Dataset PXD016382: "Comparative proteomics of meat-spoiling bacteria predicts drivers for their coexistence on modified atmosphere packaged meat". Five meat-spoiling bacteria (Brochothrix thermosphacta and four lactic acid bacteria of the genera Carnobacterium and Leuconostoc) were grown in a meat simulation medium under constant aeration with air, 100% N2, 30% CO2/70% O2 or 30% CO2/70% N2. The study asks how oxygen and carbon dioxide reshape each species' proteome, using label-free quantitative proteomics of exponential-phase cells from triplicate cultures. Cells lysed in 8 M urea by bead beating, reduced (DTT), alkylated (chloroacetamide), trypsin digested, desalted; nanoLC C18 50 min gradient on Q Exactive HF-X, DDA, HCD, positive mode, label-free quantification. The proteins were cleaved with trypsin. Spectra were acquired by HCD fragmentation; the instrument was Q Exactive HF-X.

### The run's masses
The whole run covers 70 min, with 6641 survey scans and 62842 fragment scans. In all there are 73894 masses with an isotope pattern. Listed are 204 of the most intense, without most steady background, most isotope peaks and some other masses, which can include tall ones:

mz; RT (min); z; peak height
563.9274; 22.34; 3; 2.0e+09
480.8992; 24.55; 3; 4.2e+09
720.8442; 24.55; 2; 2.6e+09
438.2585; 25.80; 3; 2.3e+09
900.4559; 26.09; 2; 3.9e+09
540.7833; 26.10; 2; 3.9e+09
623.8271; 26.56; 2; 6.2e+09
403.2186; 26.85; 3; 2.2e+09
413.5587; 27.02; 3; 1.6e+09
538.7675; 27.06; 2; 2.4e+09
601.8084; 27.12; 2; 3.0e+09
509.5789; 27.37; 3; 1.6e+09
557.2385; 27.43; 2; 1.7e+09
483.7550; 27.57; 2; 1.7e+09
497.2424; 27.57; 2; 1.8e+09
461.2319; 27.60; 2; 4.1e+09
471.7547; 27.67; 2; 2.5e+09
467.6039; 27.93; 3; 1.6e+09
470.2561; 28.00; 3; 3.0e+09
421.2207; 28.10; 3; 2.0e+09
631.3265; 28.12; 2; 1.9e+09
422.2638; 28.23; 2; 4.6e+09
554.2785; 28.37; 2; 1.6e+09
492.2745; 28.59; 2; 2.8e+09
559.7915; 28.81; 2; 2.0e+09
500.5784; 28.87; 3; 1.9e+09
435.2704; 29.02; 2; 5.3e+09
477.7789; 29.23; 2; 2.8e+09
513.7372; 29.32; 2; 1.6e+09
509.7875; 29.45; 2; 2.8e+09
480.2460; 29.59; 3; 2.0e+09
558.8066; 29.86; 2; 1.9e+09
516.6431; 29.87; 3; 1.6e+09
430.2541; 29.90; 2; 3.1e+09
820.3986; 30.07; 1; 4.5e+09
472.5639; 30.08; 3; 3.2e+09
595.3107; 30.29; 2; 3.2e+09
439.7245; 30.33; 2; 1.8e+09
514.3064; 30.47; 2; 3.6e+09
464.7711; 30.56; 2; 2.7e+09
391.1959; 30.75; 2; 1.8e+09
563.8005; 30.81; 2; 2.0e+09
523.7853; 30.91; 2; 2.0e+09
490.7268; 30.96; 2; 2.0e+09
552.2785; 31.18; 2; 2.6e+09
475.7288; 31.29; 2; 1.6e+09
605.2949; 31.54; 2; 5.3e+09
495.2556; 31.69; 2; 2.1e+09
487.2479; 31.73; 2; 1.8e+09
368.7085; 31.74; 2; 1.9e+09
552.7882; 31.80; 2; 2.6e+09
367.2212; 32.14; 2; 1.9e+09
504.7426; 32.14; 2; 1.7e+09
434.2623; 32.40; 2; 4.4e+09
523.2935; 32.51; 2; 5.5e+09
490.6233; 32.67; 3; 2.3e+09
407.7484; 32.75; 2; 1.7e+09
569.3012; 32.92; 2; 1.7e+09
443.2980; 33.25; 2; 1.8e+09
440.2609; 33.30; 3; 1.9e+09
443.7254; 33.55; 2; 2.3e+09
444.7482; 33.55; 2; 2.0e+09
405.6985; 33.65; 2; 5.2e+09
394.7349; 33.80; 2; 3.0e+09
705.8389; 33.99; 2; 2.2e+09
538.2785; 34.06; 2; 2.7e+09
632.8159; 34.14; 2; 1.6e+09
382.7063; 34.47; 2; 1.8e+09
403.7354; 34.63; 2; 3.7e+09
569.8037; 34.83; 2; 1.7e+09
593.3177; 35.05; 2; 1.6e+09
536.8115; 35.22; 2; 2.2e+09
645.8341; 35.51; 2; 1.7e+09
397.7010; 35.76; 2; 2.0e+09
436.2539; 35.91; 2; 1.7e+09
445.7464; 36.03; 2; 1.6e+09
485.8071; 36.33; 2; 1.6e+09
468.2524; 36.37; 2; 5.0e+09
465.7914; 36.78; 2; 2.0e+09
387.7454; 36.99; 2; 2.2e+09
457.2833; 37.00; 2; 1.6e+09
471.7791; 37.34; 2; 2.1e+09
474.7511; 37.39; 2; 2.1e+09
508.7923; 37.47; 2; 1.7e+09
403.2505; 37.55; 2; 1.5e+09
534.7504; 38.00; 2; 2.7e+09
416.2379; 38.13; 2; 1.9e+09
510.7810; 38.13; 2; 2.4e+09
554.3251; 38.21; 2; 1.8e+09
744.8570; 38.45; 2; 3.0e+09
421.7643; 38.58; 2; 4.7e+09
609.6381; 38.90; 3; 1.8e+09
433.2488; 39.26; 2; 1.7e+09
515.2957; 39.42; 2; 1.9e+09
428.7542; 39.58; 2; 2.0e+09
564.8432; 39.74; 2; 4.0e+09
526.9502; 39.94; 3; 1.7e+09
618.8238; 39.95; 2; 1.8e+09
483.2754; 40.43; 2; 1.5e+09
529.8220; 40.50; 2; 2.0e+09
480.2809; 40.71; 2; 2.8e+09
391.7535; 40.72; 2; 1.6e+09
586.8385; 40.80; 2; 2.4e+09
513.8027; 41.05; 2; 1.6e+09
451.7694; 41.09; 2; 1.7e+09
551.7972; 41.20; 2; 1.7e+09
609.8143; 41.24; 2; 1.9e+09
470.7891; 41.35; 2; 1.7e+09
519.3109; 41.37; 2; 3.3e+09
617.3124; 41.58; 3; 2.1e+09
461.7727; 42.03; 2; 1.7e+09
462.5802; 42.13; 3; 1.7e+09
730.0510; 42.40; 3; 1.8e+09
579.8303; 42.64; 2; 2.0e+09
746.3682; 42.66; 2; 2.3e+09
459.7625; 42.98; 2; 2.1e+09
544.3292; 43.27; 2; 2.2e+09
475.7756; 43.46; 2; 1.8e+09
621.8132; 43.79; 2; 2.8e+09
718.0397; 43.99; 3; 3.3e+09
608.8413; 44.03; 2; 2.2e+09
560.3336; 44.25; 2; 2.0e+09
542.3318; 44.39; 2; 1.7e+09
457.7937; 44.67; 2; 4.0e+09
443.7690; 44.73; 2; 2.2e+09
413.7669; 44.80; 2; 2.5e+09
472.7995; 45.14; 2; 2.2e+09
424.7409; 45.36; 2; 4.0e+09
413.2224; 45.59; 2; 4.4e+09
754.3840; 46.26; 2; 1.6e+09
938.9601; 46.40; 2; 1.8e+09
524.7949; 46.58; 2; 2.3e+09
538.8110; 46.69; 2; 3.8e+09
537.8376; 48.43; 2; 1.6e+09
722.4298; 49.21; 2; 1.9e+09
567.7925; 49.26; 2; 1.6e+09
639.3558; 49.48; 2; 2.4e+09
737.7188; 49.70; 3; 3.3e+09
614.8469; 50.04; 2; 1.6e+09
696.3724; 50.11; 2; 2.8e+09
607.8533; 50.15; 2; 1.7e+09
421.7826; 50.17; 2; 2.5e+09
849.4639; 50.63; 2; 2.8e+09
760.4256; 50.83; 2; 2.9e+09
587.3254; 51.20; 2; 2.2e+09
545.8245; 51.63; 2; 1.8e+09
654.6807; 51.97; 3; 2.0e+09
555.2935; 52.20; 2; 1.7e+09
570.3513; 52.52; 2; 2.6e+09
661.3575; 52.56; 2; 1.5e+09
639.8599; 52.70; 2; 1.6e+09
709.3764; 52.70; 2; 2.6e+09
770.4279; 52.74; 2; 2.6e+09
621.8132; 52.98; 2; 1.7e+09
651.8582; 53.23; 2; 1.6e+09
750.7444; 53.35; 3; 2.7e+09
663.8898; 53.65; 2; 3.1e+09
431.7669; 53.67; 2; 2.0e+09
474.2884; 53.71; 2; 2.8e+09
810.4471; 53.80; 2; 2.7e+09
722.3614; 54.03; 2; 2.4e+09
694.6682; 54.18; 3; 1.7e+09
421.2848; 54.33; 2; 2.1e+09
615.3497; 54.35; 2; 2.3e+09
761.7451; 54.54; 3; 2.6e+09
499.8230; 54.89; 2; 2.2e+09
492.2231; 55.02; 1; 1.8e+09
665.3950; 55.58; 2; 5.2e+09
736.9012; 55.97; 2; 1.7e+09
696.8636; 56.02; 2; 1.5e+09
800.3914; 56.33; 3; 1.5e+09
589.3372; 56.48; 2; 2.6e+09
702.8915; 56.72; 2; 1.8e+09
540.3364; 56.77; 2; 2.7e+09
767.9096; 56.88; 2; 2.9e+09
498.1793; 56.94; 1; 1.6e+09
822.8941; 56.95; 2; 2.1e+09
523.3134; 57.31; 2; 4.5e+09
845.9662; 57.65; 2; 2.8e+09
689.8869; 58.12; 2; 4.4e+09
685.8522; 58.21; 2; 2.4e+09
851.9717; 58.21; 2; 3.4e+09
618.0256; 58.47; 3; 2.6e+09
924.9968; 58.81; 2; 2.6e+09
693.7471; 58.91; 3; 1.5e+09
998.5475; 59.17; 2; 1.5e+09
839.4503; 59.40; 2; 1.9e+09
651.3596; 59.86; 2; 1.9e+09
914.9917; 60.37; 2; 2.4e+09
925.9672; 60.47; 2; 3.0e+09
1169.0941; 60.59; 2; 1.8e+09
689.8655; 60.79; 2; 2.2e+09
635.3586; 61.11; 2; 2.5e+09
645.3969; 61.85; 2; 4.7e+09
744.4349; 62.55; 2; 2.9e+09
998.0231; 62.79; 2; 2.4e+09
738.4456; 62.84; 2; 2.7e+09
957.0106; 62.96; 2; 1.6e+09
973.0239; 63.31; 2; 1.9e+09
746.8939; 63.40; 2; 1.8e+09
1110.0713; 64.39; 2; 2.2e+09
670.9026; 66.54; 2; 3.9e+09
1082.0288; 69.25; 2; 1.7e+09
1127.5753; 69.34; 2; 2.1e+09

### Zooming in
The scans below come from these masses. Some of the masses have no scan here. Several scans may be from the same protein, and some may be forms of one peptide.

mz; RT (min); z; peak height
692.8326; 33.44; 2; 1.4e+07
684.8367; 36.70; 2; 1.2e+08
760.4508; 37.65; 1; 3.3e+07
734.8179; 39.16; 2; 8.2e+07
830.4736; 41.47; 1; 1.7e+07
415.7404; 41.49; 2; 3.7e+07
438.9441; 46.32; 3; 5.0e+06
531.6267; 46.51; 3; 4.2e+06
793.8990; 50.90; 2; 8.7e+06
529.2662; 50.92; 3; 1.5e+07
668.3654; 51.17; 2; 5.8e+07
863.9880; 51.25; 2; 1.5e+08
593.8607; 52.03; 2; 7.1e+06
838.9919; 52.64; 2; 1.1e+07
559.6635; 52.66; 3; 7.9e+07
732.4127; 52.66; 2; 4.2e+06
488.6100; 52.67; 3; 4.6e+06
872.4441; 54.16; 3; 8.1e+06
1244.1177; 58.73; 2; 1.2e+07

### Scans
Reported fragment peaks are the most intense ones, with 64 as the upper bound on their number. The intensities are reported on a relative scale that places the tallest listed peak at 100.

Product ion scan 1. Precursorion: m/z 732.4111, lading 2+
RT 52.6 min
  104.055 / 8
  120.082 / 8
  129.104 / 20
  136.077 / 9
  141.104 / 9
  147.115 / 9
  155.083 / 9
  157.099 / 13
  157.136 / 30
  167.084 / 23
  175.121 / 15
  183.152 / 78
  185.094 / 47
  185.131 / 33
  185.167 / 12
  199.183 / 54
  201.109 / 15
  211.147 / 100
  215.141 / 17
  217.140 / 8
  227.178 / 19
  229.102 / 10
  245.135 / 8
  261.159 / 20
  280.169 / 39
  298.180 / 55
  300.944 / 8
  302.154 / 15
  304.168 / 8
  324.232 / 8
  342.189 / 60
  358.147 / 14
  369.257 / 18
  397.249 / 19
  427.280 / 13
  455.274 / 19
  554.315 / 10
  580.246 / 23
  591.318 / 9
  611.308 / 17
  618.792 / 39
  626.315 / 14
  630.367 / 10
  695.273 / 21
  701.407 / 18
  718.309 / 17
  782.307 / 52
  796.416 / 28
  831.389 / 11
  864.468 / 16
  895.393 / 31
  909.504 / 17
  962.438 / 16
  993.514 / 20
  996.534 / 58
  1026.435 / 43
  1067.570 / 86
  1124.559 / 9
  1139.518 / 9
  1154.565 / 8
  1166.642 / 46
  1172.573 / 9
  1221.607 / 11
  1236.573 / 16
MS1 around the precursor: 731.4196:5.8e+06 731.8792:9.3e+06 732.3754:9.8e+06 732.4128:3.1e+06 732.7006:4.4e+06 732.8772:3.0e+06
Sequence: PSIVASINQHLER [very high]
Peak labels:
157.099 a2
167.084 b2-H2O
175.121 y1
185.094 b2
280.169 b3-H2O
298.180 b3
304.168 y2
369.257 a4
397.249 b4
554.315 y4
796.416 y6
909.504 y7
996.534 y8
1067.570 y9
1166.642 y10

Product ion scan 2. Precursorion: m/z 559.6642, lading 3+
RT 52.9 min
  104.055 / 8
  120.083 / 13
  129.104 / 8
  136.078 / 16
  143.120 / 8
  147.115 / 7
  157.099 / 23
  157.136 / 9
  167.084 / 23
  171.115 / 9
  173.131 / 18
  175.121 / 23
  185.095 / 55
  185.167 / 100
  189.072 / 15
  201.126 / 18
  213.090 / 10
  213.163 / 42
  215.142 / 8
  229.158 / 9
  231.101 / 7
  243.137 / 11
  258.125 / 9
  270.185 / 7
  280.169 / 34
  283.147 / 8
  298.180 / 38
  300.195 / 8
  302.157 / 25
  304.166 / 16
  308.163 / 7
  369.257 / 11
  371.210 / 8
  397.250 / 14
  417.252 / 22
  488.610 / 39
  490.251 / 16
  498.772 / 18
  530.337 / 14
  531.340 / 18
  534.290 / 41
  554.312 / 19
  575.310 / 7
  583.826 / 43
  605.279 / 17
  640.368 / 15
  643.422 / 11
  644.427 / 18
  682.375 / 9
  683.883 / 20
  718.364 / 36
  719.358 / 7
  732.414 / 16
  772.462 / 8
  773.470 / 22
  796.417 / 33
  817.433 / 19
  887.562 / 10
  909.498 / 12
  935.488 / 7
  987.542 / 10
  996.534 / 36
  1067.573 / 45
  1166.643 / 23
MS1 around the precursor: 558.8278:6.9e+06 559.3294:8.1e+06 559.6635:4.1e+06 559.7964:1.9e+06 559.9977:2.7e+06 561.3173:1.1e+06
Sequence: IVPSIVASINQHLER with an M+1 precursor [very high]
Peak labels:
143.120 internal VA-CO
157.099 internal PS-CO
167.084 internal PS-H2O
171.115 internal VA
173.131 internal SI-CO
175.121 y1
185.095 internal PS
185.167 a2
201.126 internal SI
213.163 b2
215.142 internal LE-CO
243.137 internal LE
280.169 internal PSI-H2O
298.180 internal PSI
300.195 internal SIV
304.166 y2
369.257 a4
397.250 b4
417.252 y3
488.610 y13^3
498.772 y8^2
534.290 y9^2
554.312 y4
575.310 y10-NH3^2
583.826 y10^2
640.368 y11^2
682.375 y5
683.883 y12^2
732.414 y13^2
796.417 y6
909.498 y7
996.534 y8
1067.573 y9
1166.643 y10

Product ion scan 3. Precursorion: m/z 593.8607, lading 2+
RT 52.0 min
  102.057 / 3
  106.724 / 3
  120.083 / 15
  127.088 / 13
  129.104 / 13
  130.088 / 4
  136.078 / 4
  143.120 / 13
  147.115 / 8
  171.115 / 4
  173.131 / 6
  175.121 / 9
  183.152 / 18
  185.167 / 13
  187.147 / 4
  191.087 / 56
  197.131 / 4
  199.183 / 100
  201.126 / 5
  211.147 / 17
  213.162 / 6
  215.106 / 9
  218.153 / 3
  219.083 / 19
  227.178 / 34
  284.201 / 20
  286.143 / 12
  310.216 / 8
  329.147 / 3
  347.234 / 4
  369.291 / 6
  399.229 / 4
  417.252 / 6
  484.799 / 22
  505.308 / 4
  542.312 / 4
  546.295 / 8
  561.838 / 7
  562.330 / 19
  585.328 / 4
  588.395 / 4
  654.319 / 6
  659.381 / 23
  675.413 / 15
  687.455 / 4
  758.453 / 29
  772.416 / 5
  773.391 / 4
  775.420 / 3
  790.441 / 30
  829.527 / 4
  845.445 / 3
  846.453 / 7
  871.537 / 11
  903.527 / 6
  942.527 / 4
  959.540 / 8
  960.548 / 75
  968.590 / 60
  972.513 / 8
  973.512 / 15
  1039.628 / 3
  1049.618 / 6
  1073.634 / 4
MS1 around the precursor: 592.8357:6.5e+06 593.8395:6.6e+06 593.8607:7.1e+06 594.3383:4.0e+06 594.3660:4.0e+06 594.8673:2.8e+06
Sequence: LIGIDLGGTTVK [high]
Peak labels:
129.104 y1-H2O
130.088 y1-NH3
147.115 y1
199.183 a2
227.178 b2
284.201 b3
286.143 internal GID
347.234 y3
399.229 internal IGID
505.308 y5
562.330 y6
675.413 y7
790.441 y8
903.527 y9
960.548 y10
1073.634 y11
Probable second peptide in the scan: M[Oxidation]APLVLELER/2 at m/z 593.84, with y1 175.121, b2 219.083, y3 417.252, y4 546.295, y5 659.381, y6 758.453, y7 871.537, y8 968.590, y9 1039.628

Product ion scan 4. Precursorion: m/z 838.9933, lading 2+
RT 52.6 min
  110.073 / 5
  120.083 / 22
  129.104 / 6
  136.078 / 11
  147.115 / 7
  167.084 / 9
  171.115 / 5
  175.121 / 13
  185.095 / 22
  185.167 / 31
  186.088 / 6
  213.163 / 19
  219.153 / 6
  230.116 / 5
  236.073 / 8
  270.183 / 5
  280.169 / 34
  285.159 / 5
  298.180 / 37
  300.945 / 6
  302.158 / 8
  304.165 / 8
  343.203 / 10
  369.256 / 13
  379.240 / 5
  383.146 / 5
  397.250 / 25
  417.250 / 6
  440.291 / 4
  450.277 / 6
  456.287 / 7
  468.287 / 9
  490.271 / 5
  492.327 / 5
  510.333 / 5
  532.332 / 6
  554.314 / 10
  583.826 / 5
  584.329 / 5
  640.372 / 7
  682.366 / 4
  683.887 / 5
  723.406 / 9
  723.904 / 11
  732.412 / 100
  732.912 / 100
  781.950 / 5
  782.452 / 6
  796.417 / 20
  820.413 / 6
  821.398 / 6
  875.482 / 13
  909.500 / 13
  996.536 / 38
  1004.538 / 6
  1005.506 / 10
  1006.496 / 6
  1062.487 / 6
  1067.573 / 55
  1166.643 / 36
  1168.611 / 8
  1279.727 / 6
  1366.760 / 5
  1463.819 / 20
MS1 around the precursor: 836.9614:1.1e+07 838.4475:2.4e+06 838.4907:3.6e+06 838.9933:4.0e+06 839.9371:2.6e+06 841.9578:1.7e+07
Sequence: IVPSIVASINQHLER with an M+1 precursor [very high]
Peak labels:
110.073 immonium H
167.084 internal PS-H2O
171.115 internal VA
175.121 y1
185.095 internal PS
185.167 a2
213.163 b2
280.169 internal PSI-H2O
298.180 internal PSI
304.165 y2
369.256 a4
379.240 b4-H2O
397.250 b4
417.250 y3
468.287 internal PSIVA
492.327 b5-H2O
510.333 b5
554.314 y4
583.826 y10^2
584.329 y10^2+i
640.372 y11^2
682.366 y5
683.887 y12^2
723.406 y13-H2O^2
723.904 y13-NH3^2
732.412 y13^2
732.912 y13^2+i
781.950 y14^2
782.452 y14^2+i
796.417 y6
909.500 y7
996.536 y8
1067.573 y9
1166.643 y10
1279.727 y11
1366.760 y12
1463.819 y13

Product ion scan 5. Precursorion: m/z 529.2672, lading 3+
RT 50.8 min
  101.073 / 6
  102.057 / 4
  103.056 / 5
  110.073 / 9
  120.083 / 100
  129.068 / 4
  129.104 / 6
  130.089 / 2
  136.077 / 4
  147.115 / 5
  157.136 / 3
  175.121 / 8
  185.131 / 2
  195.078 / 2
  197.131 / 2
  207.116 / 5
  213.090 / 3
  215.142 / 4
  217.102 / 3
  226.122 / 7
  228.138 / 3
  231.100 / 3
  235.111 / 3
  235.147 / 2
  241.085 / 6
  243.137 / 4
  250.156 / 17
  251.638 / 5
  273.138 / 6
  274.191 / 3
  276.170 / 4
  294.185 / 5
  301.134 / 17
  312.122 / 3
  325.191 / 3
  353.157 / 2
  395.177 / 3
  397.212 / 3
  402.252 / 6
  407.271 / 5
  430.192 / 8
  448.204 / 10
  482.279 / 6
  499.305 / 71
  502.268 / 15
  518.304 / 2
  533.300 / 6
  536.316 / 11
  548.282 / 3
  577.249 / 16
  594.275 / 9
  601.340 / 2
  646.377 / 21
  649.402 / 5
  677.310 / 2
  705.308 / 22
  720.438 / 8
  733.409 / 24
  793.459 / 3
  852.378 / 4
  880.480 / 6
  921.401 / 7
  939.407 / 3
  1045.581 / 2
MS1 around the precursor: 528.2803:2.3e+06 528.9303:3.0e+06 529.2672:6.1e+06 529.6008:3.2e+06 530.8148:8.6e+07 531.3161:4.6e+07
Sequence: HYFEQFSFPQVR with an M+1 precursor [very high]
Peak labels:
101.073 immonium Q
102.057 immonium E
110.073 immonium H
120.083 immonium F
136.077 immonium Y
175.121 y1
207.116 internal FS-CO
217.102 internal FS-H2O
226.122 internal PQ
228.138 internal QV
235.111 internal FS
250.156 y4^2
273.138 a2
274.191 y2
301.134 b2
325.191 internal PQV
353.157 b5^2
402.252 y3
430.192 b3-H2O
448.204 b3
482.279 y4-NH3
499.305 y4
577.249 b4
646.377 y5
677.310 a5
705.308 b5
733.409 y6
852.378 b6
880.480 y7
921.401 b7-H2O
939.407 b7

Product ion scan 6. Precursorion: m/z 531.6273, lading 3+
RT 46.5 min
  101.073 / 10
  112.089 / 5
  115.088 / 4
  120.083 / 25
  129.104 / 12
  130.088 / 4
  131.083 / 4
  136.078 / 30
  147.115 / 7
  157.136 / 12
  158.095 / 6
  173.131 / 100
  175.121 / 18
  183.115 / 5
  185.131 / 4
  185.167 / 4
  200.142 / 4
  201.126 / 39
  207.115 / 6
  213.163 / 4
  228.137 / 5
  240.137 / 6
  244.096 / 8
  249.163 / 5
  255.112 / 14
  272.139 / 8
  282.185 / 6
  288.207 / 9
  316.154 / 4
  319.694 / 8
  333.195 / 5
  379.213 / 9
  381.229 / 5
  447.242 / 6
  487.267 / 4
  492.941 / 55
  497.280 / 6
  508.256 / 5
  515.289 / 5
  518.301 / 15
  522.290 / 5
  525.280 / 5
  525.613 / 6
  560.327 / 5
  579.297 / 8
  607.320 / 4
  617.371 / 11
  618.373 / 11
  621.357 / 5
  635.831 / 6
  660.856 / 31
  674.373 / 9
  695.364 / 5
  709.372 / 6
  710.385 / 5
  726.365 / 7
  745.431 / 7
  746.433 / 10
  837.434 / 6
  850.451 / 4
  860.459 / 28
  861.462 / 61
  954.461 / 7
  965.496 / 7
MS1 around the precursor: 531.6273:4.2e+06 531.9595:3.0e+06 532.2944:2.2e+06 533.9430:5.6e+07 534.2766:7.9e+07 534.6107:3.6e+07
Sequence: EKGTVIGAYNLNWK [high]
Peak labels:
129.104 y1-H2O
130.088 y1-NH3
136.078 immonium Y
147.115 y1
240.137 b2-H2O
333.195 y2
447.242 y3
497.280 b5-H2O
515.289 b5
560.327 y4
674.373 y5
837.434 y6
965.496 y8

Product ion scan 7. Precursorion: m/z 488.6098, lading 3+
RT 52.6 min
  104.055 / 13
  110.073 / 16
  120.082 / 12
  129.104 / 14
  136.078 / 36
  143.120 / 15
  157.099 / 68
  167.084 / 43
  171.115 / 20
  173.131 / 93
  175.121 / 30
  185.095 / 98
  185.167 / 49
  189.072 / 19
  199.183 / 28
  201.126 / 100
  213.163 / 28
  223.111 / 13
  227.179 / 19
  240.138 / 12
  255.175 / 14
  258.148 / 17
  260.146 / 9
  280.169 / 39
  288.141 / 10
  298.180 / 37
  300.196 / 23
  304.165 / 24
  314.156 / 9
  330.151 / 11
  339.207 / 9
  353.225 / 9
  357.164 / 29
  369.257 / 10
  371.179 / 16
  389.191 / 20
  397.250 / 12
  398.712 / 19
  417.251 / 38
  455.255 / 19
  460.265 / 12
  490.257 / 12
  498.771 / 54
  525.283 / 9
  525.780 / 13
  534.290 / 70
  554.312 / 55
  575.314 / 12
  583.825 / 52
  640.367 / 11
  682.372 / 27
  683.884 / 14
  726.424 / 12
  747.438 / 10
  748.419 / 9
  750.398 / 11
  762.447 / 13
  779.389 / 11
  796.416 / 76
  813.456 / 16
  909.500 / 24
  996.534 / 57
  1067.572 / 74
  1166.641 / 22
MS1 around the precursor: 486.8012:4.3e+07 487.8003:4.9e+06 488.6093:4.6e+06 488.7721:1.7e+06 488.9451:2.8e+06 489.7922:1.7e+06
Same neutral mass as scan 1, in a different charge state and at about the same time. Recurring here: that scan's y1, y2, y4, y6, y7, y8, y9 and y10.
Sequence: PSIVASINQHLER [very high]
Peak labels:
110.073 immonium H
143.120 internal VA-CO
157.099 a2
167.084 b2-H2O
171.115 internal VA
173.131 internal SI-CO
175.121 y1
185.095 b2
185.167 internal IV-CO
201.126 internal SI
213.163 internal IV
240.138 internal VAS-H2O
258.148 internal VAS
280.169 b3-H2O
298.180 b3
300.196 internal SIV
304.165 y2
369.257 a4
397.250 b4
398.712 y6^2
417.251 y3
455.255 y7^2
490.257 y8-NH3^2
498.771 y8^2
525.283 y9-H2O^2
525.780 y9-NH3^2
534.290 y9^2
554.312 y4
575.314 y10-NH3^2
583.825 y10^2
640.367 y11^2
682.372 y5
683.884 y12^2
779.389 y6-NH3
796.416 y6
909.500 y7
996.534 y8
1067.572 y9
1166.641 y10

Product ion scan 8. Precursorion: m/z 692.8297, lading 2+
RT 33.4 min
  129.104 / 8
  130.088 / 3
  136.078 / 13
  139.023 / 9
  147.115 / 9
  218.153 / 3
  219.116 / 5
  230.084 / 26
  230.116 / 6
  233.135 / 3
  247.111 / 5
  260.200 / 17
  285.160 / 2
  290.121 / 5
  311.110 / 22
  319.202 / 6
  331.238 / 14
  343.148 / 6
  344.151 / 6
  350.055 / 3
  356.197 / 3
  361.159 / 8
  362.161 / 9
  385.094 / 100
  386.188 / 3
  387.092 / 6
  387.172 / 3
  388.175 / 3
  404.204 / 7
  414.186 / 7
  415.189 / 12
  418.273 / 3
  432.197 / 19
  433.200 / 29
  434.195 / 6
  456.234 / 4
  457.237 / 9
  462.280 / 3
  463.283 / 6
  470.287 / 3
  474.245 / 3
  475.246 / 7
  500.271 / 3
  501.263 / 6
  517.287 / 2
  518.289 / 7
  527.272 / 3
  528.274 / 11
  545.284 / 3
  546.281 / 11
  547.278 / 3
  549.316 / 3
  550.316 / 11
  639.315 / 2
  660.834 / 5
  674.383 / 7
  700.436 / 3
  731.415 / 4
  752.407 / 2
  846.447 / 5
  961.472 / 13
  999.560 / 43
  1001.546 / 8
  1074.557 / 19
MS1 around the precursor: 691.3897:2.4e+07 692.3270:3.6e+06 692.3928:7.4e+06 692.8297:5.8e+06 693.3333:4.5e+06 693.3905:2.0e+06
Sequence: YM[Oxidation]IDDGQQVTAK [high]
Peak labels:
129.104 y1-H2O
130.088 y1-NH3
136.078 immonium Y
147.115 y1
218.153 y2
247.111 b2-CH4SO
311.110 b2
319.202 y3
418.273 y4
660.834 p-CH4SO^2
731.415 y7
846.447 y8
961.472 y9
1074.557 y10

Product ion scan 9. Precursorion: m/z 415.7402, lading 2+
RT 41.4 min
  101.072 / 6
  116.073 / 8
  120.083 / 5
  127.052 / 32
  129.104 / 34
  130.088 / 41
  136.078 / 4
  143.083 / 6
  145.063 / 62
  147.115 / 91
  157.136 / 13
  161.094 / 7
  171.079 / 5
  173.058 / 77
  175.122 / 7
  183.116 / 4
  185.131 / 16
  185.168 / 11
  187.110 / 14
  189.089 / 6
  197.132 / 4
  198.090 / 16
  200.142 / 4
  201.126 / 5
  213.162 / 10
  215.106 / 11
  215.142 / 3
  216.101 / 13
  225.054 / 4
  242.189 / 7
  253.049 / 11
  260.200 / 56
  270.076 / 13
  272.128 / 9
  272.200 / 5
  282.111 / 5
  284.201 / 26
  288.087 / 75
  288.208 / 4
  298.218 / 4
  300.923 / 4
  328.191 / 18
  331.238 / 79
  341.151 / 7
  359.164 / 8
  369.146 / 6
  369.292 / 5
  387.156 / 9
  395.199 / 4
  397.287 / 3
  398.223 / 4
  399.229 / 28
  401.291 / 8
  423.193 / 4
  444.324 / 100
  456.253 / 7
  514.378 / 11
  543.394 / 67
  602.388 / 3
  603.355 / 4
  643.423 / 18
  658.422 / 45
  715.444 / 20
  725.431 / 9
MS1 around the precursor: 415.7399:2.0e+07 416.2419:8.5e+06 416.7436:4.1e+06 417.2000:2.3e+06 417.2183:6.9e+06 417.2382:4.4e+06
Sequence: DGDVLAIK [very high]
Peak labels:
129.104 y1-H2O
130.088 y1-NH3
145.063 a2
147.115 y1
157.136 internal LA-CO
173.058 b2
185.131 internal LA
185.168 internal VL-CO
187.110 internal DV-CO
213.162 internal VL
215.106 internal DV
242.189 y2-H2O
260.200 y2
270.076 b3-H2O
272.128 internal GDV
272.200 y5^2
284.201 internal VLA
288.087 b3
298.218 internal LAI
328.191 internal DVL
331.238 y3
359.164 a4
369.146 b4-H2O
387.156 b4
397.287 internal VLAI
399.229 internal DVLA
444.324 y4
543.394 y5
658.422 y6
715.444 y7

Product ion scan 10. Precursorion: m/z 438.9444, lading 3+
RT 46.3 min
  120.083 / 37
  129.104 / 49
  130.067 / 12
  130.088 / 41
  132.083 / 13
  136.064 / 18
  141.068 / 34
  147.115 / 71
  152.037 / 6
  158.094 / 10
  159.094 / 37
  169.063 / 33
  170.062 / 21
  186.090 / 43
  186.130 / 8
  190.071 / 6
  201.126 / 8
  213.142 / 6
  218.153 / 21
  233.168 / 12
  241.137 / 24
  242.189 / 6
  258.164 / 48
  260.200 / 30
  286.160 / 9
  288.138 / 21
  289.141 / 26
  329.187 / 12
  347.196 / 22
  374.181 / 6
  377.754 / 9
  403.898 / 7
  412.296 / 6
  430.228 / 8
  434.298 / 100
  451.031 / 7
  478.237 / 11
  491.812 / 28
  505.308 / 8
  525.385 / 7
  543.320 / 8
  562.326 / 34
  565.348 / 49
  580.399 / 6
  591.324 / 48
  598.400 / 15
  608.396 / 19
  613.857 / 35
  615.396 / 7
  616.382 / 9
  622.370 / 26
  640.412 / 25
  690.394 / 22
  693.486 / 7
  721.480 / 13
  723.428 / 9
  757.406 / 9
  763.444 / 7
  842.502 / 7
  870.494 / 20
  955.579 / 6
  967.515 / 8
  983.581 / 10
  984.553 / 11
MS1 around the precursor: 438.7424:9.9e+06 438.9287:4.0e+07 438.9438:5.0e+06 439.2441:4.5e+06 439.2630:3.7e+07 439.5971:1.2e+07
Compared with scan 3, this peptide measures about 128.10 Da heavier. Recurring here: that scan's y1, y5 and y6. Shifted by that mass: that scan's b3 to 412.296 (b4 here).
Sequence: KLIGIDLGGTTVK [very high]
Peak labels:
129.104 y1-H2O
130.088 y1-NH3
147.115 y1
242.189 b2
412.296 b4
505.308 y5
525.385 b5
562.326 y6
640.412 b6

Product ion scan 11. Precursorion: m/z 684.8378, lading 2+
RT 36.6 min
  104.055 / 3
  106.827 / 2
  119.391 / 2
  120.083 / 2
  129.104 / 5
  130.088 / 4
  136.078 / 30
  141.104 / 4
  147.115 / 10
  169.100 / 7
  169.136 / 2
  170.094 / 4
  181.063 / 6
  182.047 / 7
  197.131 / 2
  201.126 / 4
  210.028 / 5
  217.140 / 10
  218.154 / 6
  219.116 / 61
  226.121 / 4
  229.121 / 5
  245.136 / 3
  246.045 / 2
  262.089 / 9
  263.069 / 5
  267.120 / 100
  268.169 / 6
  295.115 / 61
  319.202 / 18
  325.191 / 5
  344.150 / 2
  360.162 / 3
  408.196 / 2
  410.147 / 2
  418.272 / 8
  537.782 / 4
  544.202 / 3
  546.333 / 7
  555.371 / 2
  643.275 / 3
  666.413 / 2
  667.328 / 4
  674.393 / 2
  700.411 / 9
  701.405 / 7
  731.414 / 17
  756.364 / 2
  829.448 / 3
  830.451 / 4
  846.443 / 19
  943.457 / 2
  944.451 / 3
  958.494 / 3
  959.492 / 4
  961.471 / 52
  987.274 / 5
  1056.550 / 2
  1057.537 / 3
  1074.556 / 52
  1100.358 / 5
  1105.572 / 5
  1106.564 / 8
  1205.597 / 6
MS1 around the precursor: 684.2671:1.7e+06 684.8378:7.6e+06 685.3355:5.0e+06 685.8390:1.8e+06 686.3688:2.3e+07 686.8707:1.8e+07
Against scan 8, the neutral mass is about 15.98 Da lighter. The peaks in common include that scan's y1, y2, y3, y4, y7, y8, y9 and y10.
Sequence: YMIDDGQQVTAK [very high]
Peak labels:
104.055 immonium M
129.104 y1-H2O
130.088 y1-NH3
136.078 immonium Y
147.115 y1
201.126 y2-NH3
217.140 internal MI-CO
218.154 y2
229.121 internal ID
245.136 internal MI
267.120 a2
295.115 b2
319.202 y3
344.150 internal IDD
360.162 internal MID
408.196 b3
418.272 y4
537.782 y10^2
546.333 y5
674.393 y6
731.414 y7
846.443 y8
943.457 y9-H2O
944.451 y9-NH3
961.471 y9
1056.550 y10-H2O
1057.537 y10-NH3
1074.556 y10
1205.597 y11
Probable second peptide in the scan: NM[Oxidation]FEEPNQTIK/2 at m/z 683.83, with b2 262.089, y6 700.411, y7 829.448, y8 958.494, y9 1105.572

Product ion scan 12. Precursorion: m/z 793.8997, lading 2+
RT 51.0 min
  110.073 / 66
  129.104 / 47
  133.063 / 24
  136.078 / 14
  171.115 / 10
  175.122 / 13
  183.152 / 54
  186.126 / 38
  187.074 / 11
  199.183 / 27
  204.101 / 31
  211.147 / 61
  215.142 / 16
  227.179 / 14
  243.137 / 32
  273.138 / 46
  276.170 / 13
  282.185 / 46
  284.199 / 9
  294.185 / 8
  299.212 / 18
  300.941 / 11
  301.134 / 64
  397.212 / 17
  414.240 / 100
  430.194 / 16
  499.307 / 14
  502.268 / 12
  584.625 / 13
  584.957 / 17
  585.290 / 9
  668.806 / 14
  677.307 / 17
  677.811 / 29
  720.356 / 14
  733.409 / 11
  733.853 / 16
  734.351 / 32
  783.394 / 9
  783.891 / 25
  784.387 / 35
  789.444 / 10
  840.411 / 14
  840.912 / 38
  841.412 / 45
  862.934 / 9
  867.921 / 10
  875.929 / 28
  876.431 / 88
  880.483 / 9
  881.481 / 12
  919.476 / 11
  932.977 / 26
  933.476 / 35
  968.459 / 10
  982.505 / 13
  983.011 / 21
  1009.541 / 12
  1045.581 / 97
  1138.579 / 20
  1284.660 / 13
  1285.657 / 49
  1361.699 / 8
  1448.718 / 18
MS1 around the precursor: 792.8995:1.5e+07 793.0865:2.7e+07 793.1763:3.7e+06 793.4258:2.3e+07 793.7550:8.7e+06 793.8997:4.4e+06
Sequence: HYFEQFSFPQVR with an M+2 precursor [low]; HYFEQ[Deamidated]FSFPQVR with an M+1 precursor [very low]
The extra dalton could be deamidation or an isotope peak.
Peak labels, assuming the first:
110.073 immonium H
136.078 immonium Y
175.122 y1
273.138 a2
301.134 b2
430.194 b3-H2O
499.307 y4
733.409 y6
783.891 p-H2O^2
784.387 p-NH3^2
880.483 y7
881.481 y7+i
1284.660 y10
1285.657 y10+i

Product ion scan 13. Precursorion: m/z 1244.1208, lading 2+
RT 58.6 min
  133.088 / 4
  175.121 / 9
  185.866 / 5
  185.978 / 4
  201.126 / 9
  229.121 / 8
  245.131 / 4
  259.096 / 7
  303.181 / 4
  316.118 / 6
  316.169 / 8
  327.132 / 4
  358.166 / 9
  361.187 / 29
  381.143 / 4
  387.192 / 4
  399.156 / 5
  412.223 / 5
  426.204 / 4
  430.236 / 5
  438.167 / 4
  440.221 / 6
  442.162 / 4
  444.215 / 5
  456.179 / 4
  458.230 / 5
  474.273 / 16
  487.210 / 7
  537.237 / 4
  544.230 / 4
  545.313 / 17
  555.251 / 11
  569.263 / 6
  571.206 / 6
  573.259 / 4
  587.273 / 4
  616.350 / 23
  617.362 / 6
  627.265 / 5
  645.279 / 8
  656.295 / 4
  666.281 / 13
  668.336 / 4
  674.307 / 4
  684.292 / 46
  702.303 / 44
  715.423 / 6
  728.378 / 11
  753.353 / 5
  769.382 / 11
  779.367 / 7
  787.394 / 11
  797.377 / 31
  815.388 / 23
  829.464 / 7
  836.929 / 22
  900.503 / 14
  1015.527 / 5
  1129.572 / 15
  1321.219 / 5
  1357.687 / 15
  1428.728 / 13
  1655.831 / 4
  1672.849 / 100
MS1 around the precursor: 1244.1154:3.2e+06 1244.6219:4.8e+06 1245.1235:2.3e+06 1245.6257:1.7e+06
Sequence: DIEEGTGIPFAIDNDANVAALGER [very high]
Peak labels:
175.121 y1
201.126 a2
229.121 b2
245.131 internal PF
259.096 internal EE
316.118 internal EEG
316.169 internal PFA
358.166 b3
361.187 y3
474.273 y4
487.210 b4
544.230 b5
545.313 y5
616.350 y6
627.265 b6-H2O
645.279 b6
674.307 a7
684.292 b7-H2O
702.303 b7
715.423 y7
787.394 a8
797.377 b8-H2O
815.388 b8
829.464 y8
836.929 y16^2
900.503 y9
1015.527 y10
1129.572 y11
1357.687 y13
1428.728 y14
1655.831 y16-NH3
1672.849 y16

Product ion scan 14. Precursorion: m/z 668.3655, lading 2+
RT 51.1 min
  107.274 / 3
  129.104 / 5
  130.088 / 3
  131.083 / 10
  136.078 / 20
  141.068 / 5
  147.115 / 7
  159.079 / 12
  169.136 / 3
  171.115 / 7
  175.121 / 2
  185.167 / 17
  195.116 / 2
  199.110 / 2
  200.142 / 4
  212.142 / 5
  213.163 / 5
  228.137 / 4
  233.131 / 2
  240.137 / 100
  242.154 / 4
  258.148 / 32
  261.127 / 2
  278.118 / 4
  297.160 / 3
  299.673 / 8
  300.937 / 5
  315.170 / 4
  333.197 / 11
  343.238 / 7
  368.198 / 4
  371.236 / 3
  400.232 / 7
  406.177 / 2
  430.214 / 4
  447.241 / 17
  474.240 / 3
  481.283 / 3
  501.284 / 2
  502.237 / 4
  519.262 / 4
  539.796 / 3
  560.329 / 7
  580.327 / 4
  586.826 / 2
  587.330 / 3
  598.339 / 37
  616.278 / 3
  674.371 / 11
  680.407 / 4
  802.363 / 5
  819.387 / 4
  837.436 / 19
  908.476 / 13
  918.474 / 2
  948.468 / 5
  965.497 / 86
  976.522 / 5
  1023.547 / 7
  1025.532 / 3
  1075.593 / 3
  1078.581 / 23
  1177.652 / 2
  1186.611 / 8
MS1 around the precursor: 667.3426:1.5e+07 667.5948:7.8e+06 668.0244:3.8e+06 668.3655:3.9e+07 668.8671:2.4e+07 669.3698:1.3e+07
Compared with scan 6, this peptide measures about 257.14 Da lighter. The peaks in common include that scan's y1, y2, y3, y4, y5, y6 and y8. Moved by the same mass: scan 6's b5 to 258.148 (b3 here).
Sequence: GTVIGAYNLNWK [very high]
Peak labels:
129.104 y1-H2O
130.088 y1-NH3
131.083 a2
136.078 immonium Y
141.068 b2-H2O
147.115 y1
159.079 b2
171.115 internal IG
185.167 internal VI-CO
200.142 internal NL-CO
213.163 internal VI
228.137 internal NL
240.137 b3-H2O
242.154 internal IGA
258.148 b3
278.118 internal YN
333.197 y2
343.238 a4
371.236 b4
406.177 internal GAYN
430.214 y3-NH3
447.241 y3
481.283 b6-H2O
539.796 y9^2
560.329 y4
674.371 y5
837.436 y6
908.476 y7
948.468 y8-NH3
965.497 y8
1078.581 y9
1177.652 y10

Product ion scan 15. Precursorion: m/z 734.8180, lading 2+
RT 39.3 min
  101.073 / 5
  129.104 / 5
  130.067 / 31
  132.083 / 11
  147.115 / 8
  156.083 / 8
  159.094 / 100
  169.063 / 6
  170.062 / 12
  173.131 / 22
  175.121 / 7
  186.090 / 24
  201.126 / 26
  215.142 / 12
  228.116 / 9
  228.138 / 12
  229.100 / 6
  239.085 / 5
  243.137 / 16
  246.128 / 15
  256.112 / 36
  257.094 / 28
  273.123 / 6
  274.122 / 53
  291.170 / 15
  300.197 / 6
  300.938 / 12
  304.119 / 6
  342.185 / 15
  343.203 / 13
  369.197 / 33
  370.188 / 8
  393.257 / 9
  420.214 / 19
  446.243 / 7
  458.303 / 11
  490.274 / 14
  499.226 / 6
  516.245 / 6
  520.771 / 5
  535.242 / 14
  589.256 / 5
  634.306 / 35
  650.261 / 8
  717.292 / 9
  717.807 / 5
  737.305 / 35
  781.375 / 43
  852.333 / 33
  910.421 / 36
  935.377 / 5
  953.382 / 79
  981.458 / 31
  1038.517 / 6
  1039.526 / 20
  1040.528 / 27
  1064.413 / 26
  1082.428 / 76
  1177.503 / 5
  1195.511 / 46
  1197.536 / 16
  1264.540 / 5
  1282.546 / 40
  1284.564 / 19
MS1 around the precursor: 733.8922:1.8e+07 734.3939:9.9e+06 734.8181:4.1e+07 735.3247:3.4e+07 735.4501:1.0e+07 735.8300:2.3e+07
Sequence: WSIETDSDDEGSK [very high]
Peak labels:
129.104 y1-H2O
147.115 y1
159.094 immonium W
173.131 internal SI-CO
201.126 internal SI
215.142 internal IE-CO
243.137 internal IE
246.128 a2
256.112 b2-H2O
274.122 b2
291.170 y3
304.119 internal TDS
369.197 b3-H2O
420.214 y4
535.242 y5
589.256 y11-H2O^2
737.305 y7
852.333 y8
935.377 y9-H2O
953.382 y9
1064.413 y10-H2O
1082.428 y10
1177.503 y11-H2O
1195.511 y11
1264.540 y12-H2O
1282.546 y12
Probable second peptide in the scan: ANSDTAEFGMEAAR/2 at m/z 735.33, with y1 175.121, b2 186.090, b3 273.123, y4 446.243, y6 634.306, y7 781.375, y8 910.421, y9 981.458, y11 1197.536, y12 1284.564

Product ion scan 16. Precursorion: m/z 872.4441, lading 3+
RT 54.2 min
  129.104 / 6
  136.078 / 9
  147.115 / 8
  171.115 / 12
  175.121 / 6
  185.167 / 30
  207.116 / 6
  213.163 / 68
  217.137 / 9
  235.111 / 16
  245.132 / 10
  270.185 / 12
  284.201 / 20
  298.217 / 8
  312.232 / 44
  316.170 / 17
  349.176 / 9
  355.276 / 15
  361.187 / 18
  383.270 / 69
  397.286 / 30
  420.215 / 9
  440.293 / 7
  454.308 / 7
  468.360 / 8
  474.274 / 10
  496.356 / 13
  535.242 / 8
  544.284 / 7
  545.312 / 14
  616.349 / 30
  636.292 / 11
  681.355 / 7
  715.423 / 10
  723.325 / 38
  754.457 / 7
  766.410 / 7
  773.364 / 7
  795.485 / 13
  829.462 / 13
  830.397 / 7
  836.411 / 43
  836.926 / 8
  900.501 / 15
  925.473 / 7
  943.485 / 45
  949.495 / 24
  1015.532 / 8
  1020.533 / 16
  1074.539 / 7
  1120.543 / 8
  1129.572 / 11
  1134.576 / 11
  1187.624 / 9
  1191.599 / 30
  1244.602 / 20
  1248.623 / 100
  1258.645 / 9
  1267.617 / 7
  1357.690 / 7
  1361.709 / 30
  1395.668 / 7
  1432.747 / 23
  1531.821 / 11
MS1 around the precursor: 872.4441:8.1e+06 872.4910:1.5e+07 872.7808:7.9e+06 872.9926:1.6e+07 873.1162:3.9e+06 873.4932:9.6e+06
Compared with scan 13, this peptide measures about 128.08 Da heavier. Recurring here: scan 13's y6, y7, y8, y9, y10, y11, y13 and y16^2. Moved by the same mass: that scan's b7 to 830.397 (b8 here), b8 to 943.485 (b9 here).
Sequence: KDIEEGTGIPFAIDNDANVAALGER [high]
Peak labels:
175.121 y1
316.170 internal PFA
361.187 y3
474.274 y4
544.284 internal PFAID
545.312 y5
616.349 y6
715.423 y7
829.462 y8
830.397 b8
836.926 y16^2
900.501 y9
925.473 b9-H2O
943.485 b9
1015.532 y10
1129.572 y11
1244.602 y12
1258.645 b12
1357.690 y13
Probable second peptide in the scan: IVVALGGNAILSTDASDK/2 at m/z 872.49, with y1 147.115, b2 213.163, b3 312.232, y3 349.176, b4 383.270, y4 420.215, b5 496.356, y5 535.242, y6 636.292, y7 723.325, b9 795.485, y8 836.411, y9 949.495, y10 1020.533, y11 1134.576, y12 1191.599, y13 1248.623, y14 1361.709, y15 1432.747, y16 1531.821

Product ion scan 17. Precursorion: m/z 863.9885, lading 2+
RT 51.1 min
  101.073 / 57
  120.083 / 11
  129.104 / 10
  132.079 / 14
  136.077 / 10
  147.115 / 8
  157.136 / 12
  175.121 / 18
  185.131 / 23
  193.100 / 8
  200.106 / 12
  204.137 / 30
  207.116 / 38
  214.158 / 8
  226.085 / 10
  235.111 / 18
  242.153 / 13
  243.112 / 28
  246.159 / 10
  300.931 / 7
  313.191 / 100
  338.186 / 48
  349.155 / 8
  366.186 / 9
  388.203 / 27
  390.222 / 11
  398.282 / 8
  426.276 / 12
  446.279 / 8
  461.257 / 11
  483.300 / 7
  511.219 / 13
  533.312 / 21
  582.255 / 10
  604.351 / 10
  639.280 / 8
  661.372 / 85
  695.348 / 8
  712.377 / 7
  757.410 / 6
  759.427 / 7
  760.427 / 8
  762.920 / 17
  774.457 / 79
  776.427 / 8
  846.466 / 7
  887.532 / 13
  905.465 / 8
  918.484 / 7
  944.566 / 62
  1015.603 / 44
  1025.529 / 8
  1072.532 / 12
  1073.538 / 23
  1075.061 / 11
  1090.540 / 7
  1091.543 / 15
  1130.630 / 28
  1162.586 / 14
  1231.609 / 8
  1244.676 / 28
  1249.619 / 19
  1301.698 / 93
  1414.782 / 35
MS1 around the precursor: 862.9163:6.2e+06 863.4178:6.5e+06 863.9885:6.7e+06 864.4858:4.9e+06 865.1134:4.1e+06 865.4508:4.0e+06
Sequence: LAQLGNDAGIIGASSLAR [very high]
Peak labels:
101.073 immonium Q
157.136 a2
175.121 y1
185.131 b2
200.106 internal AQ
214.158 internal QL-CO
242.153 internal QL
246.159 y2
313.191 b3
398.282 a4
426.276 b4
446.279 y4
483.300 b5
533.312 y5
604.351 y6
661.372 y7
695.348 b7-NH3
712.377 b7
762.920 y16-H2O^2
774.457 y8
944.566 y10
1015.603 y11
1130.630 y12
1244.676 y13
1301.698 y14
1414.782 y15

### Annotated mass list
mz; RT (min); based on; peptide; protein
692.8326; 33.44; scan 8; YM[Oxidation]IDDGQQVTAK; Glucokinase (A0AAW9JSJ6)
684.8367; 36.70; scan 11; YMIDDGQQVTAK; Glucokinase (A0AAW9JSJ6)
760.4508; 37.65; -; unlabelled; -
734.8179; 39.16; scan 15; WSIETDSDDEGSK; Glucokinase (A0AAW9JSJ6)
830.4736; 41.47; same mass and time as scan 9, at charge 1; DGDVLAIK; Glucokinase (A0AAW9JSJ6)
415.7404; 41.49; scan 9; DGDVLAIK; Glucokinase (A0AAW9JSJ6)
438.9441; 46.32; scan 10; KLIGIDLGGTTVK; Glucokinase (A0AAW9JSJ6)
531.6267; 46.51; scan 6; EKGTVIGAYNLNWK; Glucokinase (A0AAW9JSJ6)
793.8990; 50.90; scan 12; HYFEQFSFPQVR with an M+2 precursor (uncertain); Glucokinase (A0AAW9JSJ6), if the peptide is right
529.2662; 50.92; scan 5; HYFEQFSFPQVR with an M+1 precursor; Glucokinase (A0AAW9JSJ6)
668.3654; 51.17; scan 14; GTVIGAYNLNWK; Glucokinase (A0AAW9JSJ6)
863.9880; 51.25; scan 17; LAQLGNDAGIIGASSLAR; Glucokinase (A0AAW9JSJ6)
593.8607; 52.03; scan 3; LIGIDLGGTTVK; Glucokinase (A0AAW9JSJ6)
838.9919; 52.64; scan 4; IVPSIVASINQHLER with an M+1 precursor; Glucokinase (A0AAW9JSJ6)
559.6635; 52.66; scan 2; IVPSIVASINQHLER with an M+1 precursor; Glucokinase (A0AAW9JSJ6)
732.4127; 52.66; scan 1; PSIVASINQHLER; Glucokinase (A0AAW9JSJ6)
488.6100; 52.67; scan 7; PSIVASINQHLER; Glucokinase (A0AAW9JSJ6)
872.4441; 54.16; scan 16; KDIEEGTGIPFAIDNDANVAALGER; Glucokinase (A0AAW9JSJ6)
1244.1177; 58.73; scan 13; DIEEGTGIPFAIDNDANVAALGER; Glucokinase (A0AAW9JSJ6)

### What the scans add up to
- Scans 1, 2, 3, 4, 5, 6, 7, 8, 9, 10, 11, 13, 14, 15, 16 and 17: 13 peptides of Glucokinase (RAK27_06255, A0AAW9JSJ6). These scans cover residues 4-16, 30-57, 79-92, 99-123, 212-223, 231-238, 282-293 and 300-317 of its 322 residues. Scan 12 may belong here too.